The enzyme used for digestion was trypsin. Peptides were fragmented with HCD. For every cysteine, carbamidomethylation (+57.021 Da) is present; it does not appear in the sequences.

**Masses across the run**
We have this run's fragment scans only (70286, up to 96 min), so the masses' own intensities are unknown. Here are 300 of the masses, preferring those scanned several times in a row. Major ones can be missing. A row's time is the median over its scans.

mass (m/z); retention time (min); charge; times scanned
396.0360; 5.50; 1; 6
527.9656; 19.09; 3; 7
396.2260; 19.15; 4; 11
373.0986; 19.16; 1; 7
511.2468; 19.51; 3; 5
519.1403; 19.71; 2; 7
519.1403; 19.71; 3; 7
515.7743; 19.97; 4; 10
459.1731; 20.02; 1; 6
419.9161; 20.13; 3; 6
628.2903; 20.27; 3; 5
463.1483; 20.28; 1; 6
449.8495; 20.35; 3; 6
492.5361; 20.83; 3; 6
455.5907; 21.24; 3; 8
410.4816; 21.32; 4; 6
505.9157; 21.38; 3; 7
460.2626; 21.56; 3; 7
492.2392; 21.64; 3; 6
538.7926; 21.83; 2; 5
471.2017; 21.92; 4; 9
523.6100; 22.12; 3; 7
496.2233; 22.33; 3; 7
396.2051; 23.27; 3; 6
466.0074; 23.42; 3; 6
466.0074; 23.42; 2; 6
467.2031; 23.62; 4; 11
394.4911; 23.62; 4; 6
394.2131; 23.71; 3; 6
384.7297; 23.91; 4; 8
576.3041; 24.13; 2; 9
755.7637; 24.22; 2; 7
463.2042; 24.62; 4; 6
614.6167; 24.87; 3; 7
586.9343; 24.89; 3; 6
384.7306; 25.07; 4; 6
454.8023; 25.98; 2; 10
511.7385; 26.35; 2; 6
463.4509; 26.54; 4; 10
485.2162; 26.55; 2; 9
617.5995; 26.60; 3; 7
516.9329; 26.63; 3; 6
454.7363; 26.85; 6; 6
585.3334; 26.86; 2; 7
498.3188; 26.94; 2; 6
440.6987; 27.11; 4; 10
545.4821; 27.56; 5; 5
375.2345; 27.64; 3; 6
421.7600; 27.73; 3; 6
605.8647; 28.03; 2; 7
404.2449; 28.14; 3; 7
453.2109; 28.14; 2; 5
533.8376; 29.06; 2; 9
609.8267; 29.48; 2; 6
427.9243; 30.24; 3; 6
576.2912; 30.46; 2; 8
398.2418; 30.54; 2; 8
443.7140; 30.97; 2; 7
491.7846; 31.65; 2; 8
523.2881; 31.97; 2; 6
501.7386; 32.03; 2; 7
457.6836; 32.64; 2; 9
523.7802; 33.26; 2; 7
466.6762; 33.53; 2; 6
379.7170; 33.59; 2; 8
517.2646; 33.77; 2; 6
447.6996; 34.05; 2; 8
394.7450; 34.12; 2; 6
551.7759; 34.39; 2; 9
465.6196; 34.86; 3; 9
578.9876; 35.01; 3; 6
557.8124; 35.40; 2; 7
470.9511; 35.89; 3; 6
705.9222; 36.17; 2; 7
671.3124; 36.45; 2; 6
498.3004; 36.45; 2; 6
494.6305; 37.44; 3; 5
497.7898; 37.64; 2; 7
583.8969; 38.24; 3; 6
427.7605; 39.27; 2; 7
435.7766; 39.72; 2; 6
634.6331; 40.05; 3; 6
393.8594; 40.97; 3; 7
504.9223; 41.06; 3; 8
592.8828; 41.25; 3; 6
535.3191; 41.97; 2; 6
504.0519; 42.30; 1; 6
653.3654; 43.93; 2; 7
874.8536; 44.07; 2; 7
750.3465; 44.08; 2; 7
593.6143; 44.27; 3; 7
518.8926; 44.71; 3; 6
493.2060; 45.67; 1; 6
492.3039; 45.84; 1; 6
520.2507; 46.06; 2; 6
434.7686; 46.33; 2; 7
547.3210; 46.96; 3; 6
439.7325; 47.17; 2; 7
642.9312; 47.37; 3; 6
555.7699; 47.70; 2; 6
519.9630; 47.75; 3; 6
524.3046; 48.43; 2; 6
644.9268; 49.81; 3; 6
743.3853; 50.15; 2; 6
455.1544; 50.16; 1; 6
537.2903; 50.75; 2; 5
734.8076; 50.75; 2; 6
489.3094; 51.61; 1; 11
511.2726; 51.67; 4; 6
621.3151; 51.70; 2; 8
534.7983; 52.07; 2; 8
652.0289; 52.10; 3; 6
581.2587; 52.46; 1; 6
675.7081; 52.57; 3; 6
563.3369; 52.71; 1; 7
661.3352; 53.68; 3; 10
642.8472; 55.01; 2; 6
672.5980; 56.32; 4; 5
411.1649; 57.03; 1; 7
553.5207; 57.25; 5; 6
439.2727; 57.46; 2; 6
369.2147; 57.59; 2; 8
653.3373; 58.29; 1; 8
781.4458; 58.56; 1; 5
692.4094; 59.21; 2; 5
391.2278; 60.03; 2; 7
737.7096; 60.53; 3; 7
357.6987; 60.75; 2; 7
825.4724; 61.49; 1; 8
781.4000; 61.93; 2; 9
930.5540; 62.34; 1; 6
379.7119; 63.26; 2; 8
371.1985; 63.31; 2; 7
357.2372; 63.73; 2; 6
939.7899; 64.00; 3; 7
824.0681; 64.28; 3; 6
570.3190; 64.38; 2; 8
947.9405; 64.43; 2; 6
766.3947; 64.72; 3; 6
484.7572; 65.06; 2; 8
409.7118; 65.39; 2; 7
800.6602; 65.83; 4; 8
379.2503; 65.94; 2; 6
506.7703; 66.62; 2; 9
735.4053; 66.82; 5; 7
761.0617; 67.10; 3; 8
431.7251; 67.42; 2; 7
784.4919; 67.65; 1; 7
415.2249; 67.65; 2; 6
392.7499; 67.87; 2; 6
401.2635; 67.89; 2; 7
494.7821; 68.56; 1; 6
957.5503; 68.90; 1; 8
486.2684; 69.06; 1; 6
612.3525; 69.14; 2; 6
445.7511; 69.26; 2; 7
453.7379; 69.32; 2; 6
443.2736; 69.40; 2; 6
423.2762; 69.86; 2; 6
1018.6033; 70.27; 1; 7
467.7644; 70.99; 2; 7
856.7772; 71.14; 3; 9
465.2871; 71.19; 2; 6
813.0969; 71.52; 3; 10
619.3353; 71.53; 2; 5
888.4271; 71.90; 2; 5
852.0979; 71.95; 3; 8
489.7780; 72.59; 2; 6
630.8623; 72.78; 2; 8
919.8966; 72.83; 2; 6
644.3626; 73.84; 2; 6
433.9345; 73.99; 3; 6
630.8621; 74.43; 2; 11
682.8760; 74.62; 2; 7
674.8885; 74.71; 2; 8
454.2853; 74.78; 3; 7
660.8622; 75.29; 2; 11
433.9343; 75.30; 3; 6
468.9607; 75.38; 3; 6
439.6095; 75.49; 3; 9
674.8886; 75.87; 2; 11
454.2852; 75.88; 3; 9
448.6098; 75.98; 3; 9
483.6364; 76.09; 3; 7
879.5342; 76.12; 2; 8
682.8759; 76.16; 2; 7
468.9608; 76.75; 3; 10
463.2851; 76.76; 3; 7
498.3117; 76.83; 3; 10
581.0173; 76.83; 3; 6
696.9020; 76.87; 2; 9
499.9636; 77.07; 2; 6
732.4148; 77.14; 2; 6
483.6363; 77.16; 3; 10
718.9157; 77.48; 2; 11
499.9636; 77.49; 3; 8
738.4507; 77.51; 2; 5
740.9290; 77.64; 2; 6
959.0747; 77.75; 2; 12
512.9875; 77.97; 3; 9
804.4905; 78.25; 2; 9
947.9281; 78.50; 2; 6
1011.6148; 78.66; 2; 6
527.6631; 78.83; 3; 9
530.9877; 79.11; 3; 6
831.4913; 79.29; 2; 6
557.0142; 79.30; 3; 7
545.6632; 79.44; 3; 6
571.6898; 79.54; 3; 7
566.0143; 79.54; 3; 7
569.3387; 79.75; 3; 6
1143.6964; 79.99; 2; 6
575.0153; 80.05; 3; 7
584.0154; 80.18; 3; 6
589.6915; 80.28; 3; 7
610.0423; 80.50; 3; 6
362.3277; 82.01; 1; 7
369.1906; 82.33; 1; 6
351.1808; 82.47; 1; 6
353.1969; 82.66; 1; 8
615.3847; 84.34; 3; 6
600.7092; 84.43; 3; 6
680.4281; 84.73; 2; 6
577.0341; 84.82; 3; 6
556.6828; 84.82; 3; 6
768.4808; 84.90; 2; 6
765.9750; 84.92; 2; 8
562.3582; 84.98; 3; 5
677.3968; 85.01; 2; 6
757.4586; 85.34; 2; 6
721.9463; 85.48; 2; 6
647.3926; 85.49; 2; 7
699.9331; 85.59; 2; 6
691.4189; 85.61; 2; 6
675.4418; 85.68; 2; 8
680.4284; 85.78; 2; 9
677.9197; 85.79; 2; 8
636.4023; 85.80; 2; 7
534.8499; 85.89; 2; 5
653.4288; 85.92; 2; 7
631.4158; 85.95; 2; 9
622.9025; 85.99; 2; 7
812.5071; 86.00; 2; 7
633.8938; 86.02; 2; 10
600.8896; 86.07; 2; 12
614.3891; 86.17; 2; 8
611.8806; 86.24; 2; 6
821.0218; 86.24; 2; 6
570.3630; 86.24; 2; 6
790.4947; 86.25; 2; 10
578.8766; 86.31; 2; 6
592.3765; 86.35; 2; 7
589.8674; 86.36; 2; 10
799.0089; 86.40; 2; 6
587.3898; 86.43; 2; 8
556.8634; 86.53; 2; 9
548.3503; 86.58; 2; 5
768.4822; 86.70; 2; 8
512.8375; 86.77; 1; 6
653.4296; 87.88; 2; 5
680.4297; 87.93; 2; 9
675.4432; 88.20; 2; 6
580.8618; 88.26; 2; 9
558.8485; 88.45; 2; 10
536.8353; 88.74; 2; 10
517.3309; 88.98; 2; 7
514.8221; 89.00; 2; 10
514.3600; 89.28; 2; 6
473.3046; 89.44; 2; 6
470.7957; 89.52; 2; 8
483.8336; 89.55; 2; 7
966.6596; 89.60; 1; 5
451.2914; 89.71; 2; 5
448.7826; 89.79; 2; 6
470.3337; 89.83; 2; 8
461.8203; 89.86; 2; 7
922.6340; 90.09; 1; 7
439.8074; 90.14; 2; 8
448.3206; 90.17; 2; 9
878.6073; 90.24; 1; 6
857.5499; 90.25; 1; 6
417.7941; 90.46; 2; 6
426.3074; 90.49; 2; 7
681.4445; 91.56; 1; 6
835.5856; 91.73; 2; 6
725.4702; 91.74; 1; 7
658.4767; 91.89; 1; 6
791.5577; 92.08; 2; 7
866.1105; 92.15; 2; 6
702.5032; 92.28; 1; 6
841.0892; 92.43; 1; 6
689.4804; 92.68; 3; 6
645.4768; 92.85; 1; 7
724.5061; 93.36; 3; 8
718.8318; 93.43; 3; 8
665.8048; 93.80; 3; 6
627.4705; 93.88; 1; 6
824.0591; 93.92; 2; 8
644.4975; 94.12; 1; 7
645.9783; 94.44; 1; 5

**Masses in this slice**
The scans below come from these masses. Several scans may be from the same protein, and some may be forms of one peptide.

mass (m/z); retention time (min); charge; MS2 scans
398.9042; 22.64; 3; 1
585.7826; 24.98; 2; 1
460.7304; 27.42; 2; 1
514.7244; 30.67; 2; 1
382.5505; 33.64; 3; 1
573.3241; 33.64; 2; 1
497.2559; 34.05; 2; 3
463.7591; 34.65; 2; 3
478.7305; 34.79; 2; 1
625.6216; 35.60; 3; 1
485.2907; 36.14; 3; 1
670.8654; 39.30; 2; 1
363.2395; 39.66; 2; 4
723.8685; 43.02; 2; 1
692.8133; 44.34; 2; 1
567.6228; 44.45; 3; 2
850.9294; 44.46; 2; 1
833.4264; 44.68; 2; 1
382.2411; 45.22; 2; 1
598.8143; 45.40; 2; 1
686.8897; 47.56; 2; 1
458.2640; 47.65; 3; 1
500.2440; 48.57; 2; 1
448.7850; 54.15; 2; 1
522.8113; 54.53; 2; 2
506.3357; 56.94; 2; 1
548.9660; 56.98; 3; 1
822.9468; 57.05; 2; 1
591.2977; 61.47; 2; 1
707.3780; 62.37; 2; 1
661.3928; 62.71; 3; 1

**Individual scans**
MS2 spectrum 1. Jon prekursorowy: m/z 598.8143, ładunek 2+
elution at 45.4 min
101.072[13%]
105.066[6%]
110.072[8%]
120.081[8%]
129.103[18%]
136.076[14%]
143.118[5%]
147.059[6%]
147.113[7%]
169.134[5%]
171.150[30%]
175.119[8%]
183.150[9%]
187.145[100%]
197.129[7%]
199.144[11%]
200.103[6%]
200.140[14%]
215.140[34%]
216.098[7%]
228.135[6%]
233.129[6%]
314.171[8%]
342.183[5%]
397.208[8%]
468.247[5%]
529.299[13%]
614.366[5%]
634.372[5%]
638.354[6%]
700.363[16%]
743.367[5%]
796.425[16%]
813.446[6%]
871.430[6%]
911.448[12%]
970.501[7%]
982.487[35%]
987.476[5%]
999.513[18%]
Peptide: TLADGTGLASYK
Confidence: confident, 99%
Alternatives: n/a
Assignments: 147.113 y1; 397.208 y3; 468.247 y4; 638.354 y6; 796.425 y8; 911.448 y9; 982.487 y10; 215.140 b2; 129.103 y1-H2O; 197.129 b2-H2O; 187.145 a2; 216.098 GTG internal; 136.076 Y immonium

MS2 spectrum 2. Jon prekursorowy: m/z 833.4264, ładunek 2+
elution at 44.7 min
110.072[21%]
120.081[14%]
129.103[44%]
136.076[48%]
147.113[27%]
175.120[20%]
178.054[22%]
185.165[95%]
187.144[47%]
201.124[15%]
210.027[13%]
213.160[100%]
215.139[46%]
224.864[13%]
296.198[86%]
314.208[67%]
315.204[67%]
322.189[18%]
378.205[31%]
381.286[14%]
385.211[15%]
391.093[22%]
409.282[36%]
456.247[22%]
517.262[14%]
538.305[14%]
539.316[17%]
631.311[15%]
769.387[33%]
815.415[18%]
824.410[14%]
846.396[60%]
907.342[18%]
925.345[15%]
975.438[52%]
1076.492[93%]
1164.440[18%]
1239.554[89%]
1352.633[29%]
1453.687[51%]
Peptide: IVTLYTESQNSDPAK
Confidence: confident, 99%
Alternatives: n/a
Assignments: 147.113 y1; 315.204 y3; 517.262 y5; 631.311 y6; 846.396 y8; 975.438 y9; 1076.492 y10; 1239.554 y11; 1352.633 y12; 1453.687 y13; 213.160 b2; 314.208 b3; 129.103 y1-H2O; 201.124 y2-NH3; 296.198 b3-H2O; 409.282 b4-H2O; 185.165 a2; 824.410 precursor-H2O++; 187.144 TL-CO internal; 215.139 TL internal; 378.205 TLY internal; 136.076 Y immonium

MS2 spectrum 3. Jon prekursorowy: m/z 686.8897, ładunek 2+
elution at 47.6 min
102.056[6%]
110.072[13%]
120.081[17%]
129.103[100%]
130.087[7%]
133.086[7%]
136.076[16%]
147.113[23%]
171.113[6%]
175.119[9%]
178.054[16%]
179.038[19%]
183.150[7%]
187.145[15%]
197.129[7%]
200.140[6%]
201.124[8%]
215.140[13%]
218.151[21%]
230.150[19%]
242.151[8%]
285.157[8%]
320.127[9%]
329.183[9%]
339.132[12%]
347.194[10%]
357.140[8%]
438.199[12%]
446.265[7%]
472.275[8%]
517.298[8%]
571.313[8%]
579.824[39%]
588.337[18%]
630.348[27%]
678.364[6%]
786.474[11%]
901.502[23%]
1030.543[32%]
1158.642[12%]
Peptide: ITKEDVVAAVEAK
Confidence: confident, 99%
Alternatives: n/a
Assignments: 147.113 y1; 218.151 y2; 347.194 y3; 446.265 y4; 517.298 y5; 588.337 y6; 786.474 y8; 901.502 y9; 1030.543 y10; 1158.642 y11; 579.824 y11++; 630.348 y12++; 215.140 b2; 472.275 b4; 129.103 y1-H2O; 130.087 y1-NH3; 200.140 y2-H2O; 201.124 y2-NH3; 329.183 y3-H2O; 571.313 y6-NH3; 197.129 b2-H2O; 187.145 a2; 171.113 VA internal; 230.150 TK internal; 242.151 VAA internal; 102.056 E immonium

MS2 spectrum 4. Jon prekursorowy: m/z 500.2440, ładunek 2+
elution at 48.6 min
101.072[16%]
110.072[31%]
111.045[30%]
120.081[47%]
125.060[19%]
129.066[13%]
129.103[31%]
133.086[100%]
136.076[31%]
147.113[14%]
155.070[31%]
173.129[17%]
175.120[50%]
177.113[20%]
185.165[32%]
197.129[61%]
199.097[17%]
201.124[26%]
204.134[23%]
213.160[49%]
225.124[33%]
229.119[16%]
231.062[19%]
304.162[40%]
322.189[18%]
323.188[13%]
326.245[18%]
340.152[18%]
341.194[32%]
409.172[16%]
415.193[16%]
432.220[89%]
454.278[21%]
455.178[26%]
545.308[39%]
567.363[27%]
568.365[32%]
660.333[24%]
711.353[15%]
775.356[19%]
Peptide: [-17.0265]-QLDDIQER
Confidence: confident, 99%
Alternatives: n/a
Assignments: 175.120 y1; 304.162 y2; 432.220 y3; 545.308 y4; 660.333 y5; 775.356 y6; 225.124 b2; 340.152 b3; 455.178 b4; 415.193 y3-NH3; 197.129 a2; 101.072 Q immonium

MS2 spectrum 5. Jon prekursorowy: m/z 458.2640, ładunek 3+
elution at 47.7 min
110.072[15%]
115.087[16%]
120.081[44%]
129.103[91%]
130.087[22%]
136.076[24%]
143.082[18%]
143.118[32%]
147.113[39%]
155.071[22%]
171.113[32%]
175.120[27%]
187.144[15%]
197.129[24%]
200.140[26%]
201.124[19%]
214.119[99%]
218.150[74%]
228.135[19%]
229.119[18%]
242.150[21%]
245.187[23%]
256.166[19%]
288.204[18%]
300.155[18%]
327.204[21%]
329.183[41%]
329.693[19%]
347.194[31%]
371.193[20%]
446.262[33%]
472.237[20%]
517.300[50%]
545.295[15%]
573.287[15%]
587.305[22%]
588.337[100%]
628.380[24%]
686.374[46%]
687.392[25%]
Same neutral mass as scan 3, at another charge and at about the same time. Shared peaks include that scan's y1, y2, y3, y4, y5 and y6.
Peptide: ITKEDVVAAVEAK
Confidence: confident, 99%
Alternatives: n/a
Assignments: 147.113 y1; 218.150 y2; 347.194 y3; 446.262 y4; 517.300 y5; 588.337 y6; 587.305 b5; 686.374 b6; 129.103 y1-H2O; 130.087 y1-NH3; 200.140 y2-H2O; 201.124 y2-NH3; 329.183 y3-H2O; 197.129 b2-H2O; 187.144 a2; 115.087 AA-CO internal; 143.082 AA internal; 143.118 VA-CO internal; 171.113 VA internal; 229.119 VE internal; 242.150 VAA internal; 300.155 AVE internal; 371.193 AAVE internal

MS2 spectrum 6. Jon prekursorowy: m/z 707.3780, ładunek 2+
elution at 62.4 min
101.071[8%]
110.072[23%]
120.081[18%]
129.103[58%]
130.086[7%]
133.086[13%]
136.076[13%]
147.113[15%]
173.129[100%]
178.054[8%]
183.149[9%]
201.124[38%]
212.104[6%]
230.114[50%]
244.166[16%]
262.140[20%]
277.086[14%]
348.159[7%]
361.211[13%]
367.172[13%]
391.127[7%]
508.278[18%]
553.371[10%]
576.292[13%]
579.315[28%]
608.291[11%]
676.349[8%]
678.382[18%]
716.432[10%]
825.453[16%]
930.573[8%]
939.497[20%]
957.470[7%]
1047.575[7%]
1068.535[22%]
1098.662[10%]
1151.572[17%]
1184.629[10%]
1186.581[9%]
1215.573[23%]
Peptide: KVSDLYDLIHPN
Confidence: likely, 75%
Alternatives: n/a
Assignments: 230.114 y2; 367.172 y3; 1186.581 y10; 1047.575 b9; 1184.629 b10; 212.104 y2-H2O; 110.072 H immonium; 136.076 Y immonium

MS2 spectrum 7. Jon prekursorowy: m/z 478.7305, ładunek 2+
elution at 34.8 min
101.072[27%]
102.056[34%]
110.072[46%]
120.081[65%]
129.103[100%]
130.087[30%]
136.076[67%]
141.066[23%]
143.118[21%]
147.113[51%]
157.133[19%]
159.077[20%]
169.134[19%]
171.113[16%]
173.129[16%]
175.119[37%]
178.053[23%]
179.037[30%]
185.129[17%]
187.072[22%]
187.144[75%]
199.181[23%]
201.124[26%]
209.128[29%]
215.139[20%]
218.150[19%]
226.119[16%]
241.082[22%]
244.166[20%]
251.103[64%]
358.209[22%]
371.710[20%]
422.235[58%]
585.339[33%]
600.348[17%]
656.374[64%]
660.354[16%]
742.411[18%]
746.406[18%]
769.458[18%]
Peptide: DYNAAFQK
Confidence: likely, 75%
Alternatives: n/a
Assignments: 147.113 y1; 422.235 y3; 129.103 y1-H2O; 130.087 y1-NH3; 251.103 a2; 101.072 Q immonium; 120.081 F immonium; 136.076 Y immonium

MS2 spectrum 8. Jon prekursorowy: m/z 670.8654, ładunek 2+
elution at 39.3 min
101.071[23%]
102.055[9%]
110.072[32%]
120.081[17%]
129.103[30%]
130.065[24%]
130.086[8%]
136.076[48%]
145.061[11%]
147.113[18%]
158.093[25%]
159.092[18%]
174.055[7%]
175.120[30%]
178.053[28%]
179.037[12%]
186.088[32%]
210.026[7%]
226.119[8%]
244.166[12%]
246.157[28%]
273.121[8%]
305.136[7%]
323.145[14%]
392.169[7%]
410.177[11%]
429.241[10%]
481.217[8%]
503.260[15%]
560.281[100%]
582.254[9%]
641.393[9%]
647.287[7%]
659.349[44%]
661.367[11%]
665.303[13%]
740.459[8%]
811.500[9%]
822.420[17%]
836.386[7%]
Peptide: NADTQAVLVNAPK
Confidence: confident, 99%
Alternatives: n/a
Assignments: 147.113 y1; 244.166 y2; 429.241 y4; 641.393 y6; 740.459 y7; 811.500 y8; 186.088 b2; 129.103 y1-H2O; 130.086 y1-NH3; 158.093 a2; 273.121 a3; 101.071 Q immonium

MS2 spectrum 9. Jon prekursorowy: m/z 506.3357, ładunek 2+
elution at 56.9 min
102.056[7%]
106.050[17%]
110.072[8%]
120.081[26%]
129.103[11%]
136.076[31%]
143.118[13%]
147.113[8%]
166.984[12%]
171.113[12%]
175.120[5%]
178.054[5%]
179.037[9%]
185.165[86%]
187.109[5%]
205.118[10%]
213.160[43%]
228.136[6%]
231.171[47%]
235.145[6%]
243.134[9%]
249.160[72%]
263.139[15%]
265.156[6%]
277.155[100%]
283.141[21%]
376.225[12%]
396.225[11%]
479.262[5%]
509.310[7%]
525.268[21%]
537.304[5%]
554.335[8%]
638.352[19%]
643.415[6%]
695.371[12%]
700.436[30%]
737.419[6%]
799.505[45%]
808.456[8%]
Peptide: LVVGGINLVK
Confidence: probable, 90%
Alternatives: n/a
Assignments: 147.113 y1; 643.415 y6; 700.436 y7; 799.505 y8; 213.160 b2; 129.103 y1-H2O; 185.165 a2; 228.136 GGI internal

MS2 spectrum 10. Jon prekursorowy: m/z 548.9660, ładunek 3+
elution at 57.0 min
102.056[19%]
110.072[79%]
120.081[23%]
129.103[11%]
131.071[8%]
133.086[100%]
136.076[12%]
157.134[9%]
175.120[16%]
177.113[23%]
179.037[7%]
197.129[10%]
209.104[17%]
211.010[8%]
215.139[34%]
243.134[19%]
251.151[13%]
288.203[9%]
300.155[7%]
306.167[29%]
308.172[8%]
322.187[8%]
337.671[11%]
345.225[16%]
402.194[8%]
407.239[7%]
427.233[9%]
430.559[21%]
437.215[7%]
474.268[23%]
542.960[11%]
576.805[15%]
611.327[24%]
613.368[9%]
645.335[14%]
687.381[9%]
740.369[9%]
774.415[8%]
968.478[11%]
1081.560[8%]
Peptide: ELLHAIDLEHEIGR
Confidence: confident, 99%
Alternatives: n/a
Assignments: 175.120 y1; 345.225 y3; 474.268 y4; 611.327 y5; 306.167 y5++; 740.369 y6; 427.233 y7++; 968.478 y8; 1081.560 y9; 576.805 y10++; 645.335 y11++; 430.559 y11+++; 243.134 b2; 774.415 b7-H2O; 102.056 a1; 215.139 a2; 542.960 precursor-H2O+++; 209.104 HA internal; 251.151 LH internal; 300.155 AID internal; 322.187 LHA internal; 437.215 HAID internal; 110.072 H immonium

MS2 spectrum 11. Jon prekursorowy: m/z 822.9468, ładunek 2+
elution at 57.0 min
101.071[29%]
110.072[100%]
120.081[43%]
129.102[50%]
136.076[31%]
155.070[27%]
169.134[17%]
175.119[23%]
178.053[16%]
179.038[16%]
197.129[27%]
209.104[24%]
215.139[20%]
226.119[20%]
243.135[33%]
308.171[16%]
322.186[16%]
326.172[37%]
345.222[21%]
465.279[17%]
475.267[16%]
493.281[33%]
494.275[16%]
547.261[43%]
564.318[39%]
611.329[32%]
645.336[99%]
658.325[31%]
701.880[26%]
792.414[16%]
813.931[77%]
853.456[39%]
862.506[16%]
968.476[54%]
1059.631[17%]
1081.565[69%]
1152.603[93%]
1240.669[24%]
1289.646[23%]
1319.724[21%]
The same neutral mass as scan 10, at another charge and at about the same time. The peaks in common include that scan's b2, y1, y3, y5, y8, y9 and y11++.
Peptide: ELLHAIDLEHEIGR
Confidence: confident, 99%
Alternatives: n/a
Assignments: 175.119 y1; 345.222 y3; 611.329 y5; 853.456 y7; 968.476 y8; 1081.565 y9; 1152.603 y10; 1289.646 y11; 645.336 y11++; 701.880 y12++; 243.135 b2; 493.281 b4; 564.318 b5; 475.267 b4-H2O; 215.139 a2; 813.931 precursor-H2O++; 209.104 HA internal; 322.186 LHA internal; 110.072 H immonium

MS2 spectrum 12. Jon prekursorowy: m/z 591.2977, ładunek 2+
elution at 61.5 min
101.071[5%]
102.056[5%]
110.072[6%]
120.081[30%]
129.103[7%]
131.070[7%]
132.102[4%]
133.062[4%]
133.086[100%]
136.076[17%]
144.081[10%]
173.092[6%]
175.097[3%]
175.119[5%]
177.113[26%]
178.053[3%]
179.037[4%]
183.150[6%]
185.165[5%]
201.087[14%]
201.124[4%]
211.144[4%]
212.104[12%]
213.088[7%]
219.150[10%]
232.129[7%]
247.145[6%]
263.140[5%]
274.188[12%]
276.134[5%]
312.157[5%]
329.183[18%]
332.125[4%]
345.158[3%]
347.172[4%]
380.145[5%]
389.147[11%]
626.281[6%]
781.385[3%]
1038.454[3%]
Peptide: VFTDYVQPNV
Confidence: likely, 75%
Alternatives: n/a
Assignments: 232.129 y2; 329.183 y3; 247.145 b2; 626.281 b5; 312.157 y3-NH3; 219.150 a2; 380.145 TDY internal; 101.071 Q immonium; 120.081 F immonium; 136.076 Y immonium

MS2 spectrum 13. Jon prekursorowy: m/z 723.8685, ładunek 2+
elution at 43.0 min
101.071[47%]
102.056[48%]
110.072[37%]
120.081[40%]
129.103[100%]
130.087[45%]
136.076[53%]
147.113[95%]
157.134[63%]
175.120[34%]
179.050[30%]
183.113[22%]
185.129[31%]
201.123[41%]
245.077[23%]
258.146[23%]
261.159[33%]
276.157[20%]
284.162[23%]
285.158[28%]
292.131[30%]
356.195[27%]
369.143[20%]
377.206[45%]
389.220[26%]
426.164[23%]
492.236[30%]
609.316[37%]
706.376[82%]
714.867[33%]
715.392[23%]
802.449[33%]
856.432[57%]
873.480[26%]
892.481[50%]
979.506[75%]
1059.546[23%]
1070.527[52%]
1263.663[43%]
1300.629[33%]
Peptide: GRVEWVEVDTEK
Confidence: probable, 90%
Alternatives: n/a
Assignments: 147.113 y1; 276.157 y2; 377.206 y3; 492.236 y4; 856.432 b7; 1070.527 b9; 1300.629 b11; 129.103 y1-H2O; 130.087 y1-NH3; 258.146 y2-H2O; 714.867 precursor-H2O++; 102.056 E immonium
Probably co-isolated: AIGGGLSSVGGGSSTIK [z=2] - 185.129 b2; 356.195 b5; 706.376 y8; 892.481 y10; 979.506 y11; 1263.663 y15

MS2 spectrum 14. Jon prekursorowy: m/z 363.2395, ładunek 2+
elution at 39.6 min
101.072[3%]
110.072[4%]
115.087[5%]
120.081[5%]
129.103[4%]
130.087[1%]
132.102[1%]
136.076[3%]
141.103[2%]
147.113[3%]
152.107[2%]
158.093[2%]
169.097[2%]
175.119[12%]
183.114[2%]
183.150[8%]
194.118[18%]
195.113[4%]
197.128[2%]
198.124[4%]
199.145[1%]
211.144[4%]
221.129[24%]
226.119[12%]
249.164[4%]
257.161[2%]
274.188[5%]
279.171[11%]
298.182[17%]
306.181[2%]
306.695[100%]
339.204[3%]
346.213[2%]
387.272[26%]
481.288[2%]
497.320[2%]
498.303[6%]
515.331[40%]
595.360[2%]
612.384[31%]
Peptide: IPGIGLR
Confidence: possible, 50%
Alternatives: n/a
Assignments: 175.119 y1; 515.331 y5; 612.384 y6; 306.695 y6++; 211.144 b2; 158.093 y1-NH3; 498.303 y5-NH3; 595.360 y6-NH3; 298.182 y6-NH3++; 183.150 a2

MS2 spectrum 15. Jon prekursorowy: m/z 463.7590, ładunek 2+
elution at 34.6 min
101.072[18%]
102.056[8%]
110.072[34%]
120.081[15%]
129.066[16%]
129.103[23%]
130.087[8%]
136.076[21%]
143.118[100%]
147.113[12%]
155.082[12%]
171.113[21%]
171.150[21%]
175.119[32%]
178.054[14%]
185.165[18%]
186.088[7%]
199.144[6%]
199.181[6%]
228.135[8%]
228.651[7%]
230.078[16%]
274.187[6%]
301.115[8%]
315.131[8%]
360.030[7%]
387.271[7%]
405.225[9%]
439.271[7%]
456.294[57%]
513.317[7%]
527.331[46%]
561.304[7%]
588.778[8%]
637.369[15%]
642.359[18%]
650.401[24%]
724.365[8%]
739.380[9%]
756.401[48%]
Peptide: GINDAPALR
Confidence: confident, 99%
Alternatives: n/a
Assignments: 175.119 y1; 456.294 y4; 228.651 y4++; 527.331 y5; 642.359 y6; 756.401 y7; 171.113 b2; 439.271 y4-NH3; 739.380 y7-NH3; 143.118 a2; 228.135 IN internal; 230.078 ND internal; 301.115 NDA internal

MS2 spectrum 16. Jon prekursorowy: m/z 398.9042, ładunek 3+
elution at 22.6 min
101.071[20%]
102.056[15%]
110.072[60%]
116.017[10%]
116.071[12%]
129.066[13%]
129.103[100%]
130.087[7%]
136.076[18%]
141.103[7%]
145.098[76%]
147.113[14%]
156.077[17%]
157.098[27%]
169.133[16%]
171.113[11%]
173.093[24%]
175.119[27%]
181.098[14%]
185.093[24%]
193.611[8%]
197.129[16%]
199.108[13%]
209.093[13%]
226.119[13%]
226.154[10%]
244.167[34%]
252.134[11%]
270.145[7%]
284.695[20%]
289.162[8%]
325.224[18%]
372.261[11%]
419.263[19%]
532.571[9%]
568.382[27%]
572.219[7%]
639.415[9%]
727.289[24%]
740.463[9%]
Peptide: TAPSPTAPVKPK selected as M+1
Confidence: confident, 99%
Alternatives: n/a
Assignments: 147.113 y1; 244.167 y2; 372.261 y3; 568.382 y5; 284.695 y5++; 639.415 y6; 740.463 y7; 419.263 y8++; 173.093 b2; 270.145 b3; 129.103 y1-H2O; 130.087 y1-NH3; 226.154 y2-H2O; 252.134 b3-H2O; 145.098 a2; 325.224 PVK internal

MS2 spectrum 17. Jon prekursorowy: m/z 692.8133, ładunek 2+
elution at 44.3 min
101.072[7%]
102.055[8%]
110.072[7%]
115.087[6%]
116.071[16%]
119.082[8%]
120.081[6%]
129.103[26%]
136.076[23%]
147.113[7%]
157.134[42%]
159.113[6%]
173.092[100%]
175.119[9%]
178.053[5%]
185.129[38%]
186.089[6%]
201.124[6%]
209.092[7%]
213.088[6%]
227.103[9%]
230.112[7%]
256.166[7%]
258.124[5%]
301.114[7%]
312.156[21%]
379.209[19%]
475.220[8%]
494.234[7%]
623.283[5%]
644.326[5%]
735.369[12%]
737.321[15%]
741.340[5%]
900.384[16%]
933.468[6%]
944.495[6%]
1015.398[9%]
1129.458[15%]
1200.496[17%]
Peptide: ALANDYNEDGFR
Confidence: confident, 99%
Alternatives: n/a
Assignments: 175.119 y1; 379.209 y3; 494.234 y4; 623.283 y5; 737.321 y6; 900.384 y7; 1129.458 y9; 1200.496 y10; 185.129 b2; 256.166 b3; 157.134 a2; 186.089 AN internal; 301.114 AND internal; 102.055 E immonium; 120.081 F immonium; 136.076 Y immonium

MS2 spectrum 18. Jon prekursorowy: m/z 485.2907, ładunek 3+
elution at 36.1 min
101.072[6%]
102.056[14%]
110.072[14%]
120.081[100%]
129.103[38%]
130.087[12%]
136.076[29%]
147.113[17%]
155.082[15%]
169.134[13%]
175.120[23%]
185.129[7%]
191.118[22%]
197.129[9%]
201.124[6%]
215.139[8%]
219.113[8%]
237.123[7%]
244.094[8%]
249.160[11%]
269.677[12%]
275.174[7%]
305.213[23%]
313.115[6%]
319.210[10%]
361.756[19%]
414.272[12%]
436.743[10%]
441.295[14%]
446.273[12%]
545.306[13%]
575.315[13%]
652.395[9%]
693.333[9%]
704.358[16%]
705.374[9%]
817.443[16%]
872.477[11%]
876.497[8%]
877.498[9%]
Peptide: RGVKPVLEEGLTR
Confidence: confident, 99%
Alternatives: n/a
Assignments: 175.120 y1; 446.273 y4; 575.315 y5; 704.358 y6; 817.443 y7; 441.295 b4; 269.677 b5++; 319.210 b6++; 102.056 E immonium

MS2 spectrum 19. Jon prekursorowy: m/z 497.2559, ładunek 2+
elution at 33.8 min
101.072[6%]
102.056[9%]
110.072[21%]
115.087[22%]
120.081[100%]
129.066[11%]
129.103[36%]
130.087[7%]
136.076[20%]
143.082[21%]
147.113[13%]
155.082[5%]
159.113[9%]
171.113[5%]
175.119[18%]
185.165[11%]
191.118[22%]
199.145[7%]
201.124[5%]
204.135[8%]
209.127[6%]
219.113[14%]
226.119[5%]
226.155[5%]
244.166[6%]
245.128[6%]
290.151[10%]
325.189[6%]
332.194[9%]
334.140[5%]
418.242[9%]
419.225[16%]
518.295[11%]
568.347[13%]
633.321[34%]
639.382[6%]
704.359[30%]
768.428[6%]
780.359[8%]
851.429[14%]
Peptide: AAFADVSGAGK
Confidence: confident, 99%
Alternatives: n/a
Assignments: 147.113 y1; 204.135 y2; 332.194 y4; 419.225 y5; 518.295 y6; 633.321 y7; 704.359 y8; 851.429 y9; 143.082 b2; 290.151 b3; 129.103 y1-H2O; 130.087 y1-NH3; 115.087 a2; 101.072 GA-CO internal; 129.066 GA internal; 191.118 AF-CO internal; 219.113 AF internal; 334.140 FAD internal; 120.081 F immonium

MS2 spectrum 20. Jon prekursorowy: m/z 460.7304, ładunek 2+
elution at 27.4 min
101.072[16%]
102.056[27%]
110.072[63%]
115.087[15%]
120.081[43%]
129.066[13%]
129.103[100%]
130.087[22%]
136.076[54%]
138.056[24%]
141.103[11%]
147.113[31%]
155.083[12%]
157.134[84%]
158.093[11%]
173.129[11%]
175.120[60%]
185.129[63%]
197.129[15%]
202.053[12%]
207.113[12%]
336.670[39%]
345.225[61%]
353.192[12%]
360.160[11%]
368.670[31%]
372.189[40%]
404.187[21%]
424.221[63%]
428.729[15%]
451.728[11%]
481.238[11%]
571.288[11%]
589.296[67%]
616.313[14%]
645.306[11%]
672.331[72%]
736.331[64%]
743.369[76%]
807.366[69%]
Peptide: IAM[+15.9949]EDGLR
Confidence: confident, 99%
Alternatives: n/a
Assignments: 175.120 y1; 345.225 y3; 589.296 y5; 736.331 y6; 368.670 y6++; 807.366 y7; 404.187 y7++; 185.129 b2; 158.093 y1-NH3; 571.288 y5-H2O; 672.331 y6-CH4SO; 336.670 y6-CH4SO++; 360.160 y6-NH3++; 743.369 y7-CH4SO; 372.189 y7-CH4SO++; 157.134 a2; 428.729 precursor-CH4SO++; 451.728 precursor-H2O++; 102.056 E immonium

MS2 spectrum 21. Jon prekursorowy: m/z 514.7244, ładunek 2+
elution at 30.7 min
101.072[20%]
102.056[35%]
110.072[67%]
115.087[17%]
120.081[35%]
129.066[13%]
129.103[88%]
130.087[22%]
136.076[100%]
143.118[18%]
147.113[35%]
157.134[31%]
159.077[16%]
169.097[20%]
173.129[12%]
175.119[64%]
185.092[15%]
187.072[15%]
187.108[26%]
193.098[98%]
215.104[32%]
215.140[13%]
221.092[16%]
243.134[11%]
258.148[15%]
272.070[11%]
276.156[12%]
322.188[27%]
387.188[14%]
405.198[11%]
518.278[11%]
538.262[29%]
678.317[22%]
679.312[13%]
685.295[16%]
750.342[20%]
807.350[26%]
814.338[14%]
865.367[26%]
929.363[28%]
Peptide: VDEM[+15.9949]SEFR
Confidence: confident, 98%
Alternatives: n/a
Assignments: 175.119 y1; 322.188 y2; 538.262 y4; 685.295 y5; 814.338 y6; 929.363 y7; 215.104 b2; 750.342 y6-CH4SO; 865.367 y7-CH4SO; 187.108 a2; 102.056 E immonium; 120.081 F immonium

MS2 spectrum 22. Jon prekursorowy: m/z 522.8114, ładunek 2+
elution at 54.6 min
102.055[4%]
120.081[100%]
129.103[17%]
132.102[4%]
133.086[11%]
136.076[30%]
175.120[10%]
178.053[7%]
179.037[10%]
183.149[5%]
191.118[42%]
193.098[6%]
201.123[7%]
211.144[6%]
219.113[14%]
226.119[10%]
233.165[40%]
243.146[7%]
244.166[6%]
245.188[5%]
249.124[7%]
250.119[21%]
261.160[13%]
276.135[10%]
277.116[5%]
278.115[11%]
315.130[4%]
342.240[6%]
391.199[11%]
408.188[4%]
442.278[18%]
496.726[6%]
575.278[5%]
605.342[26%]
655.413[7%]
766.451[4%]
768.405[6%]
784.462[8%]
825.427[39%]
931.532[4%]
Peptide: IFEANKPLL
Confidence: probable, 95%
Alternatives: n/a
Assignments: 132.102 y1; 245.188 y2; 342.240 y3; 655.413 y6; 784.462 y7; 931.532 y8; 261.160 b2; 575.278 b5; 766.451 y7-H2O; 243.146 b2-H2O; 233.165 a2; 315.130 EAN internal; 102.055 E immonium; 120.081 F immonium

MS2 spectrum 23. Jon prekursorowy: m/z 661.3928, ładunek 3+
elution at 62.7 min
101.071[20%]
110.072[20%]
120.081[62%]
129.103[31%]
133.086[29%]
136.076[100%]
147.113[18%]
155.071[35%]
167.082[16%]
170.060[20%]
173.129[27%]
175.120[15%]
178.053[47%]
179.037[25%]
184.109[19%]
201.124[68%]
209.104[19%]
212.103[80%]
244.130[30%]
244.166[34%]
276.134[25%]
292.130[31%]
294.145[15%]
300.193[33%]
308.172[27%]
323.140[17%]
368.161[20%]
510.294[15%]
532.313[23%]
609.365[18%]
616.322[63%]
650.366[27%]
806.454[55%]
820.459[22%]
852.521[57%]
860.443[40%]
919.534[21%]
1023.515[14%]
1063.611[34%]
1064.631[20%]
Peptide: AHVLTQVGLPNPAVLEVPK
Confidence: confident, 99%
Alternatives: n/a
Assignments: 147.113 y1; 244.166 y2; 852.521 y8; 1063.611 y10; 532.313 y10++; 209.104 b2; 308.172 b3; 650.366 b6; 806.454 b8; 919.534 b9; 820.459 b16++; 129.103 y1-H2O; 510.294 PAVLE internal; 609.365 PAVLEV internal; 101.071 Q immonium; 110.072 H immonium

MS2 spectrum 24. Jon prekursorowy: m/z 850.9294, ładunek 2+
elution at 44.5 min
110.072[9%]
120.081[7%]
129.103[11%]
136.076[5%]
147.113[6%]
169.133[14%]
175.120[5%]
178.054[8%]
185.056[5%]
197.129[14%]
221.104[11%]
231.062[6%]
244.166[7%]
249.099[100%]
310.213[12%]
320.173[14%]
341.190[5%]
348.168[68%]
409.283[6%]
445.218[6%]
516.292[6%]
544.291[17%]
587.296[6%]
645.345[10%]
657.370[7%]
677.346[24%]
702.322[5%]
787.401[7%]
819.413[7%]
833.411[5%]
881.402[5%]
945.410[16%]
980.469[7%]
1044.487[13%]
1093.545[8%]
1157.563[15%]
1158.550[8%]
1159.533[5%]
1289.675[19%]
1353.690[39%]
Peptide: [-17.0265]-QHVPVLVNEDM[+15.9949]VGHK
Confidence: confident, 99%
Alternatives: n/a
Assignments: 147.113 y1; 341.190 y3; 587.296 y5; 702.322 y6; 945.410 y8; 1044.487 y9; 1157.563 y10; 1353.690 y12; 677.346 y12++; 249.099 b2; 348.168 b3; 445.218 b4; 544.291 b5; 657.370 b6; 129.103 y1-H2O; 645.345 y12-CH4SO++; 221.104 a2; 320.173 a3; 516.292 a5; 169.133 VP-CO internal; 197.129 VP internal; 310.213 PVL internal; 409.283 VPVL internal; 110.072 H immonium

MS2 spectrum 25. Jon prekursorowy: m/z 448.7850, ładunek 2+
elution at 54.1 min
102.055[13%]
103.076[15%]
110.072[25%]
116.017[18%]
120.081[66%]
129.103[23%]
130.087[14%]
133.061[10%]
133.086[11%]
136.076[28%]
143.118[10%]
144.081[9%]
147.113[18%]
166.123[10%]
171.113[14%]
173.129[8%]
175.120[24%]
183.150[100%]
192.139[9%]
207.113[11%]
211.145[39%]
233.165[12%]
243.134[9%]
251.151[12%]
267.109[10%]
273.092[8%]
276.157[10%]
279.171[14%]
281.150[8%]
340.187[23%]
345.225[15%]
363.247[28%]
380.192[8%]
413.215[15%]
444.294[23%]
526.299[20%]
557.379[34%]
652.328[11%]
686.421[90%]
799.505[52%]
Peptide: PLEIVGLR
Confidence: confident, 99%
Alternatives: n/a
Assignments: 175.120 y1; 345.225 y3; 444.294 y4; 557.379 y5; 686.421 y6; 799.505 y7; 211.145 b2; 340.187 b3; 183.150 a2; 143.118 GL-CO internal; 171.113 GL internal; 243.134 LE internal; 102.055 E immonium

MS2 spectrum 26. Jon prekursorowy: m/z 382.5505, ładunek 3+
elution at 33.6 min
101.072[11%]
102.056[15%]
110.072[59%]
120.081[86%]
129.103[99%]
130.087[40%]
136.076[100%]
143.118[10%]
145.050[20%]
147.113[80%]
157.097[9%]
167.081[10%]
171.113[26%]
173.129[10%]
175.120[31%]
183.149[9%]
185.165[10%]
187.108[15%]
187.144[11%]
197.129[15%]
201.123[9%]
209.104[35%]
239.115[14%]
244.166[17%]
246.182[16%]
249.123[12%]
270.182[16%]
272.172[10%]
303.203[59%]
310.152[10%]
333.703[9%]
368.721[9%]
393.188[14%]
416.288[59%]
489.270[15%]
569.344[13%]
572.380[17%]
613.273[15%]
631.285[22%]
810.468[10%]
Peptide: AHTTYGVIGVK
Confidence: confident, 99%
Alternatives: n/a
Assignments: 147.113 y1; 246.182 y2; 303.203 y3; 416.288 y4; 572.380 y6; 209.104 b2; 310.152 b3; 631.285 b6; 129.103 y1-H2O; 130.087 y1-NH3; 393.188 b4-H2O; 613.273 b6-H2O; 143.118 IG-CO internal; 157.097 GV internal; 171.113 IG internal; 239.115 HT internal; 270.182 GVI internal; 110.072 H immonium; 136.076 Y immonium

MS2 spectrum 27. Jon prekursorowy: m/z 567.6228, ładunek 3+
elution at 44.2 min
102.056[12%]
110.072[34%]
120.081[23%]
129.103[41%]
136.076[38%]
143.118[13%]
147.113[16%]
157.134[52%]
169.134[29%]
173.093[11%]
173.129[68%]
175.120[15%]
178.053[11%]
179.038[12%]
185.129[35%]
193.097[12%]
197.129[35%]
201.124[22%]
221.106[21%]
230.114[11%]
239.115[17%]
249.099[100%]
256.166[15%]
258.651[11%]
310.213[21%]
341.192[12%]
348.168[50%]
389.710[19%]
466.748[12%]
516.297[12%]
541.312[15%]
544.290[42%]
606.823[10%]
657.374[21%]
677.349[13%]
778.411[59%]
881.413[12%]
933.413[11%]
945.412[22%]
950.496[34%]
Same neutral mass as scan 24, in a different charge state and at about the same time. Recurring here: that scan's b2, b3, b5, b6, y1, y3, y8 and y12++.
Peptide: [-17.0265]-QHVPVLVNEDM[+15.9949]VGHK
Confidence: confident, 99%
Alternatives: n/a
Assignments: 147.113 y1; 341.192 y3; 945.412 y8; 677.349 y12++; 249.099 b2; 348.168 b3; 544.290 b5; 657.374 b6; 129.103 y1-H2O; 881.413 y8-CH4SO; 221.106 a2; 516.297 a5; 310.213 PVL internal; 102.056 E immonium; 110.072 H immonium

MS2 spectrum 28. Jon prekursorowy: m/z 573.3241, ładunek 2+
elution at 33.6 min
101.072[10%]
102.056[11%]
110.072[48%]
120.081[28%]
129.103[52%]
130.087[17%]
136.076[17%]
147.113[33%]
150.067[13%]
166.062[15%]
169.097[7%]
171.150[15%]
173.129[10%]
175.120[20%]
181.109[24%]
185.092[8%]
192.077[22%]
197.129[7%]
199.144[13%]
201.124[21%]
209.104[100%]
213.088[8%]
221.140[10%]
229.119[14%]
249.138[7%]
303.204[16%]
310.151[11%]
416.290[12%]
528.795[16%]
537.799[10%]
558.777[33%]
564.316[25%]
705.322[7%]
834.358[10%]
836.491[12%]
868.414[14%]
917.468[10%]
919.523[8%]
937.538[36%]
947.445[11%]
Same neutral mass as scan 26, in a different charge state and at about the same time. Recurring here: that scan's b2, b3, y1, y3 and y4.
Peptide: AHTTYGVIGVK
Confidence: confident, 99%
Alternatives: n/a
Assignments: 147.113 y1; 303.204 y3; 416.290 y4; 836.491 y8; 937.538 y9; 537.799 y10++; 209.104 b2; 310.151 b3; 129.103 y1-H2O; 130.087 y1-NH3; 919.523 y9-H2O; 528.795 y10-H2O++; 181.109 a2; 564.316 precursor-H2O++; 110.072 H immonium; 136.076 Y immonium

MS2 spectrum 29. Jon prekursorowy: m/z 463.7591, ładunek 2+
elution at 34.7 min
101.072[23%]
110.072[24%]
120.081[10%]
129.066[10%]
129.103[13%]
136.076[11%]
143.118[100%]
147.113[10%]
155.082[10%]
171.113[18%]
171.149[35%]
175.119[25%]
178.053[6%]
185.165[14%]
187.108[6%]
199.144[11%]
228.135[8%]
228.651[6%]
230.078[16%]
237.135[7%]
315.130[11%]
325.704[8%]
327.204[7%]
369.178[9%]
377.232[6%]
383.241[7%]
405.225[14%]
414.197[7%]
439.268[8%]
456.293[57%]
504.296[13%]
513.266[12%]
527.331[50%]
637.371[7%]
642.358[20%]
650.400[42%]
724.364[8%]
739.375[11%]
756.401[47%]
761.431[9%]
The same precursor as scan 15 and at about the same time. Shared peaks include that scan's b2, y1, y4, y4++, y5, y6 and y7.
Peptide: GINDAPALR
Confidence: confident, 99%
Alternatives: n/a
Assignments: 175.119 y1; 456.293 y4; 228.651 y4++; 527.331 y5; 642.358 y6; 756.401 y7; 171.113 b2; 439.268 y4-NH3; 739.375 y7-NH3; 143.118 a2; 228.135 IN internal; 230.078 ND internal; 414.197 INDA internal

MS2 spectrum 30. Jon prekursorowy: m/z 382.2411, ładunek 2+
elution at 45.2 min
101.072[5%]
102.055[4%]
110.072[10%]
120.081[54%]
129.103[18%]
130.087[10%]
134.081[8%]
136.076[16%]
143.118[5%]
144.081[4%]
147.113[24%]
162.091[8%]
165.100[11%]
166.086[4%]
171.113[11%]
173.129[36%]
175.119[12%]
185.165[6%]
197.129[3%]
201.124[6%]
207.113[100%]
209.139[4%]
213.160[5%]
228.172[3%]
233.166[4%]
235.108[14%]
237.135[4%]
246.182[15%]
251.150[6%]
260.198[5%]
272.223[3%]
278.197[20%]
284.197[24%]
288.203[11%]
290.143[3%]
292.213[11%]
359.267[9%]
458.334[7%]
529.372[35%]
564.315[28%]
Peptide: SFAVLVK
Confidence: confident, 99%
Alternatives: n/a
Assignments: 147.113 y1; 246.182 y2; 359.267 y3; 458.334 y4; 529.372 y5; 235.108 b2; 129.103 y1-H2O; 130.087 y1-NH3; 228.172 y2-H2O; 207.113 a2; 143.118 AV-CO internal; 171.113 AV internal; 185.165 VL-CO internal; 213.160 VL internal; 284.197 AVL internal; 120.081 F immonium

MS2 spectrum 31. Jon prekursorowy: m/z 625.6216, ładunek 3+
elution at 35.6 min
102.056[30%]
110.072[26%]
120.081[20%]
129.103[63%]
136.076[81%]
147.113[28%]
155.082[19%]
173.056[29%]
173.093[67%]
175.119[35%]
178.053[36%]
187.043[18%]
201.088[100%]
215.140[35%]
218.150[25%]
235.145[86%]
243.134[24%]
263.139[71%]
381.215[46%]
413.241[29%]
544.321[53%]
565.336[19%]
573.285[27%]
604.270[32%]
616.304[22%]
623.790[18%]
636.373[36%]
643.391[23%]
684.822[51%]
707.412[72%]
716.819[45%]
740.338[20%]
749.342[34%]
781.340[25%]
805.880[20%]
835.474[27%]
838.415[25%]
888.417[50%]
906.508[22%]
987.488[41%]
Peptide: AEIEGEM[+15.9949]GDM[+15.9949]HVGLQAR
Confidence: probable, 90%
Alternatives: n/a
Assignments: 175.119 y1; 544.321 y5; 643.391 y6; 623.790 y11++; 716.819 y13++; 781.340 y14++; 201.088 b2; 684.822 y13-CH4SO++; 749.342 y14-CH4SO++; 173.093 a2; 102.056 E immonium; 110.072 H immonium

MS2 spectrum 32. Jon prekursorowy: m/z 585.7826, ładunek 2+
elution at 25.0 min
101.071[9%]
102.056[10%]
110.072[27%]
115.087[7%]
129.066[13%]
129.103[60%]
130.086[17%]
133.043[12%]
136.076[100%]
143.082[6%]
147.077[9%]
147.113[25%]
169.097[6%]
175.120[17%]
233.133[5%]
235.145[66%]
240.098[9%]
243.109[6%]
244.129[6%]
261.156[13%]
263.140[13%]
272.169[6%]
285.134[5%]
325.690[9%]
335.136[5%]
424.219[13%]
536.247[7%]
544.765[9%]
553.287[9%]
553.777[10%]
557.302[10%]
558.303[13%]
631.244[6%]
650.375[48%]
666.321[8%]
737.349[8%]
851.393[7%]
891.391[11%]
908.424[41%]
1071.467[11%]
Peptide: VYGNANQYNK
Confidence: confident, 99%
Alternatives: n/a
Assignments: 147.113 y1; 261.156 y2; 424.219 y3; 666.321 y5; 737.349 y6; 851.393 y7; 908.424 y8; 536.247 y9++; 263.140 b2; 129.103 y1-H2O; 130.086 y1-NH3; 244.129 y2-NH3; 891.391 y8-NH3; 235.145 a2; 243.109 NQ internal; 335.136 YGN internal; 101.071 Q immonium; 136.076 Y immonium

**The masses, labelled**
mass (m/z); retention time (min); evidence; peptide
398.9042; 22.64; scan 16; TAPSPTAPVKPK selected as M+1
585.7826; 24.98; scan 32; VYGNANQYNK
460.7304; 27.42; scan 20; IAM[+15.9949]EDGLR
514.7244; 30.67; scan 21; VDEM[+15.9949]SEFR
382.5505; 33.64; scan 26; AHTTYGVIGVK
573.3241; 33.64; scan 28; AHTTYGVIGVK
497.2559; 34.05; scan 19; AAFADVSGAGK
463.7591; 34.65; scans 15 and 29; GINDAPALR
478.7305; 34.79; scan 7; DYNAAFQK (uncertain)
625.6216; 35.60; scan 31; AEIEGEM[+15.9949]GDM[+15.9949]HVGLQAR
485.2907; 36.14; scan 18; RGVKPVLEEGLTR
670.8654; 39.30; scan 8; NADTQAVLVNAPK
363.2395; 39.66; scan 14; IPGIGLR (uncertain)
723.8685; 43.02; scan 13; GRVEWVEVDTEK
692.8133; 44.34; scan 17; ALANDYNEDGFR
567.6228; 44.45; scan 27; [-17.0265]-QHVPVLVNEDM[+15.9949]VGHK
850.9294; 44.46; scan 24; [-17.0265]-QHVPVLVNEDM[+15.9949]VGHK
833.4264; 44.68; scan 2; IVTLYTESQNSDPAK
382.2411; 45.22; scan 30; SFAVLVK
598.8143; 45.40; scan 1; TLADGTGLASYK
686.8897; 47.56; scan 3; ITKEDVVAAVEAK
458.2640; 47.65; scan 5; ITKEDVVAAVEAK
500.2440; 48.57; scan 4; [-17.0265]-QLDDIQER
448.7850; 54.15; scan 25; PLEIVGLR
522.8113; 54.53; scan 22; IFEANKPLL
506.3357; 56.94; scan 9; LVVGGINLVK
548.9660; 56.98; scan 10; ELLHAIDLEHEIGR
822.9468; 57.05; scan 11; ELLHAIDLEHEIGR
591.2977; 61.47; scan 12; VFTDYVQPNV (uncertain)
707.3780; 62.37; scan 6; KVSDLYDLIHPN (uncertain)
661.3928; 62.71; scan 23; AHVLTQVGLPNPAVLEVPK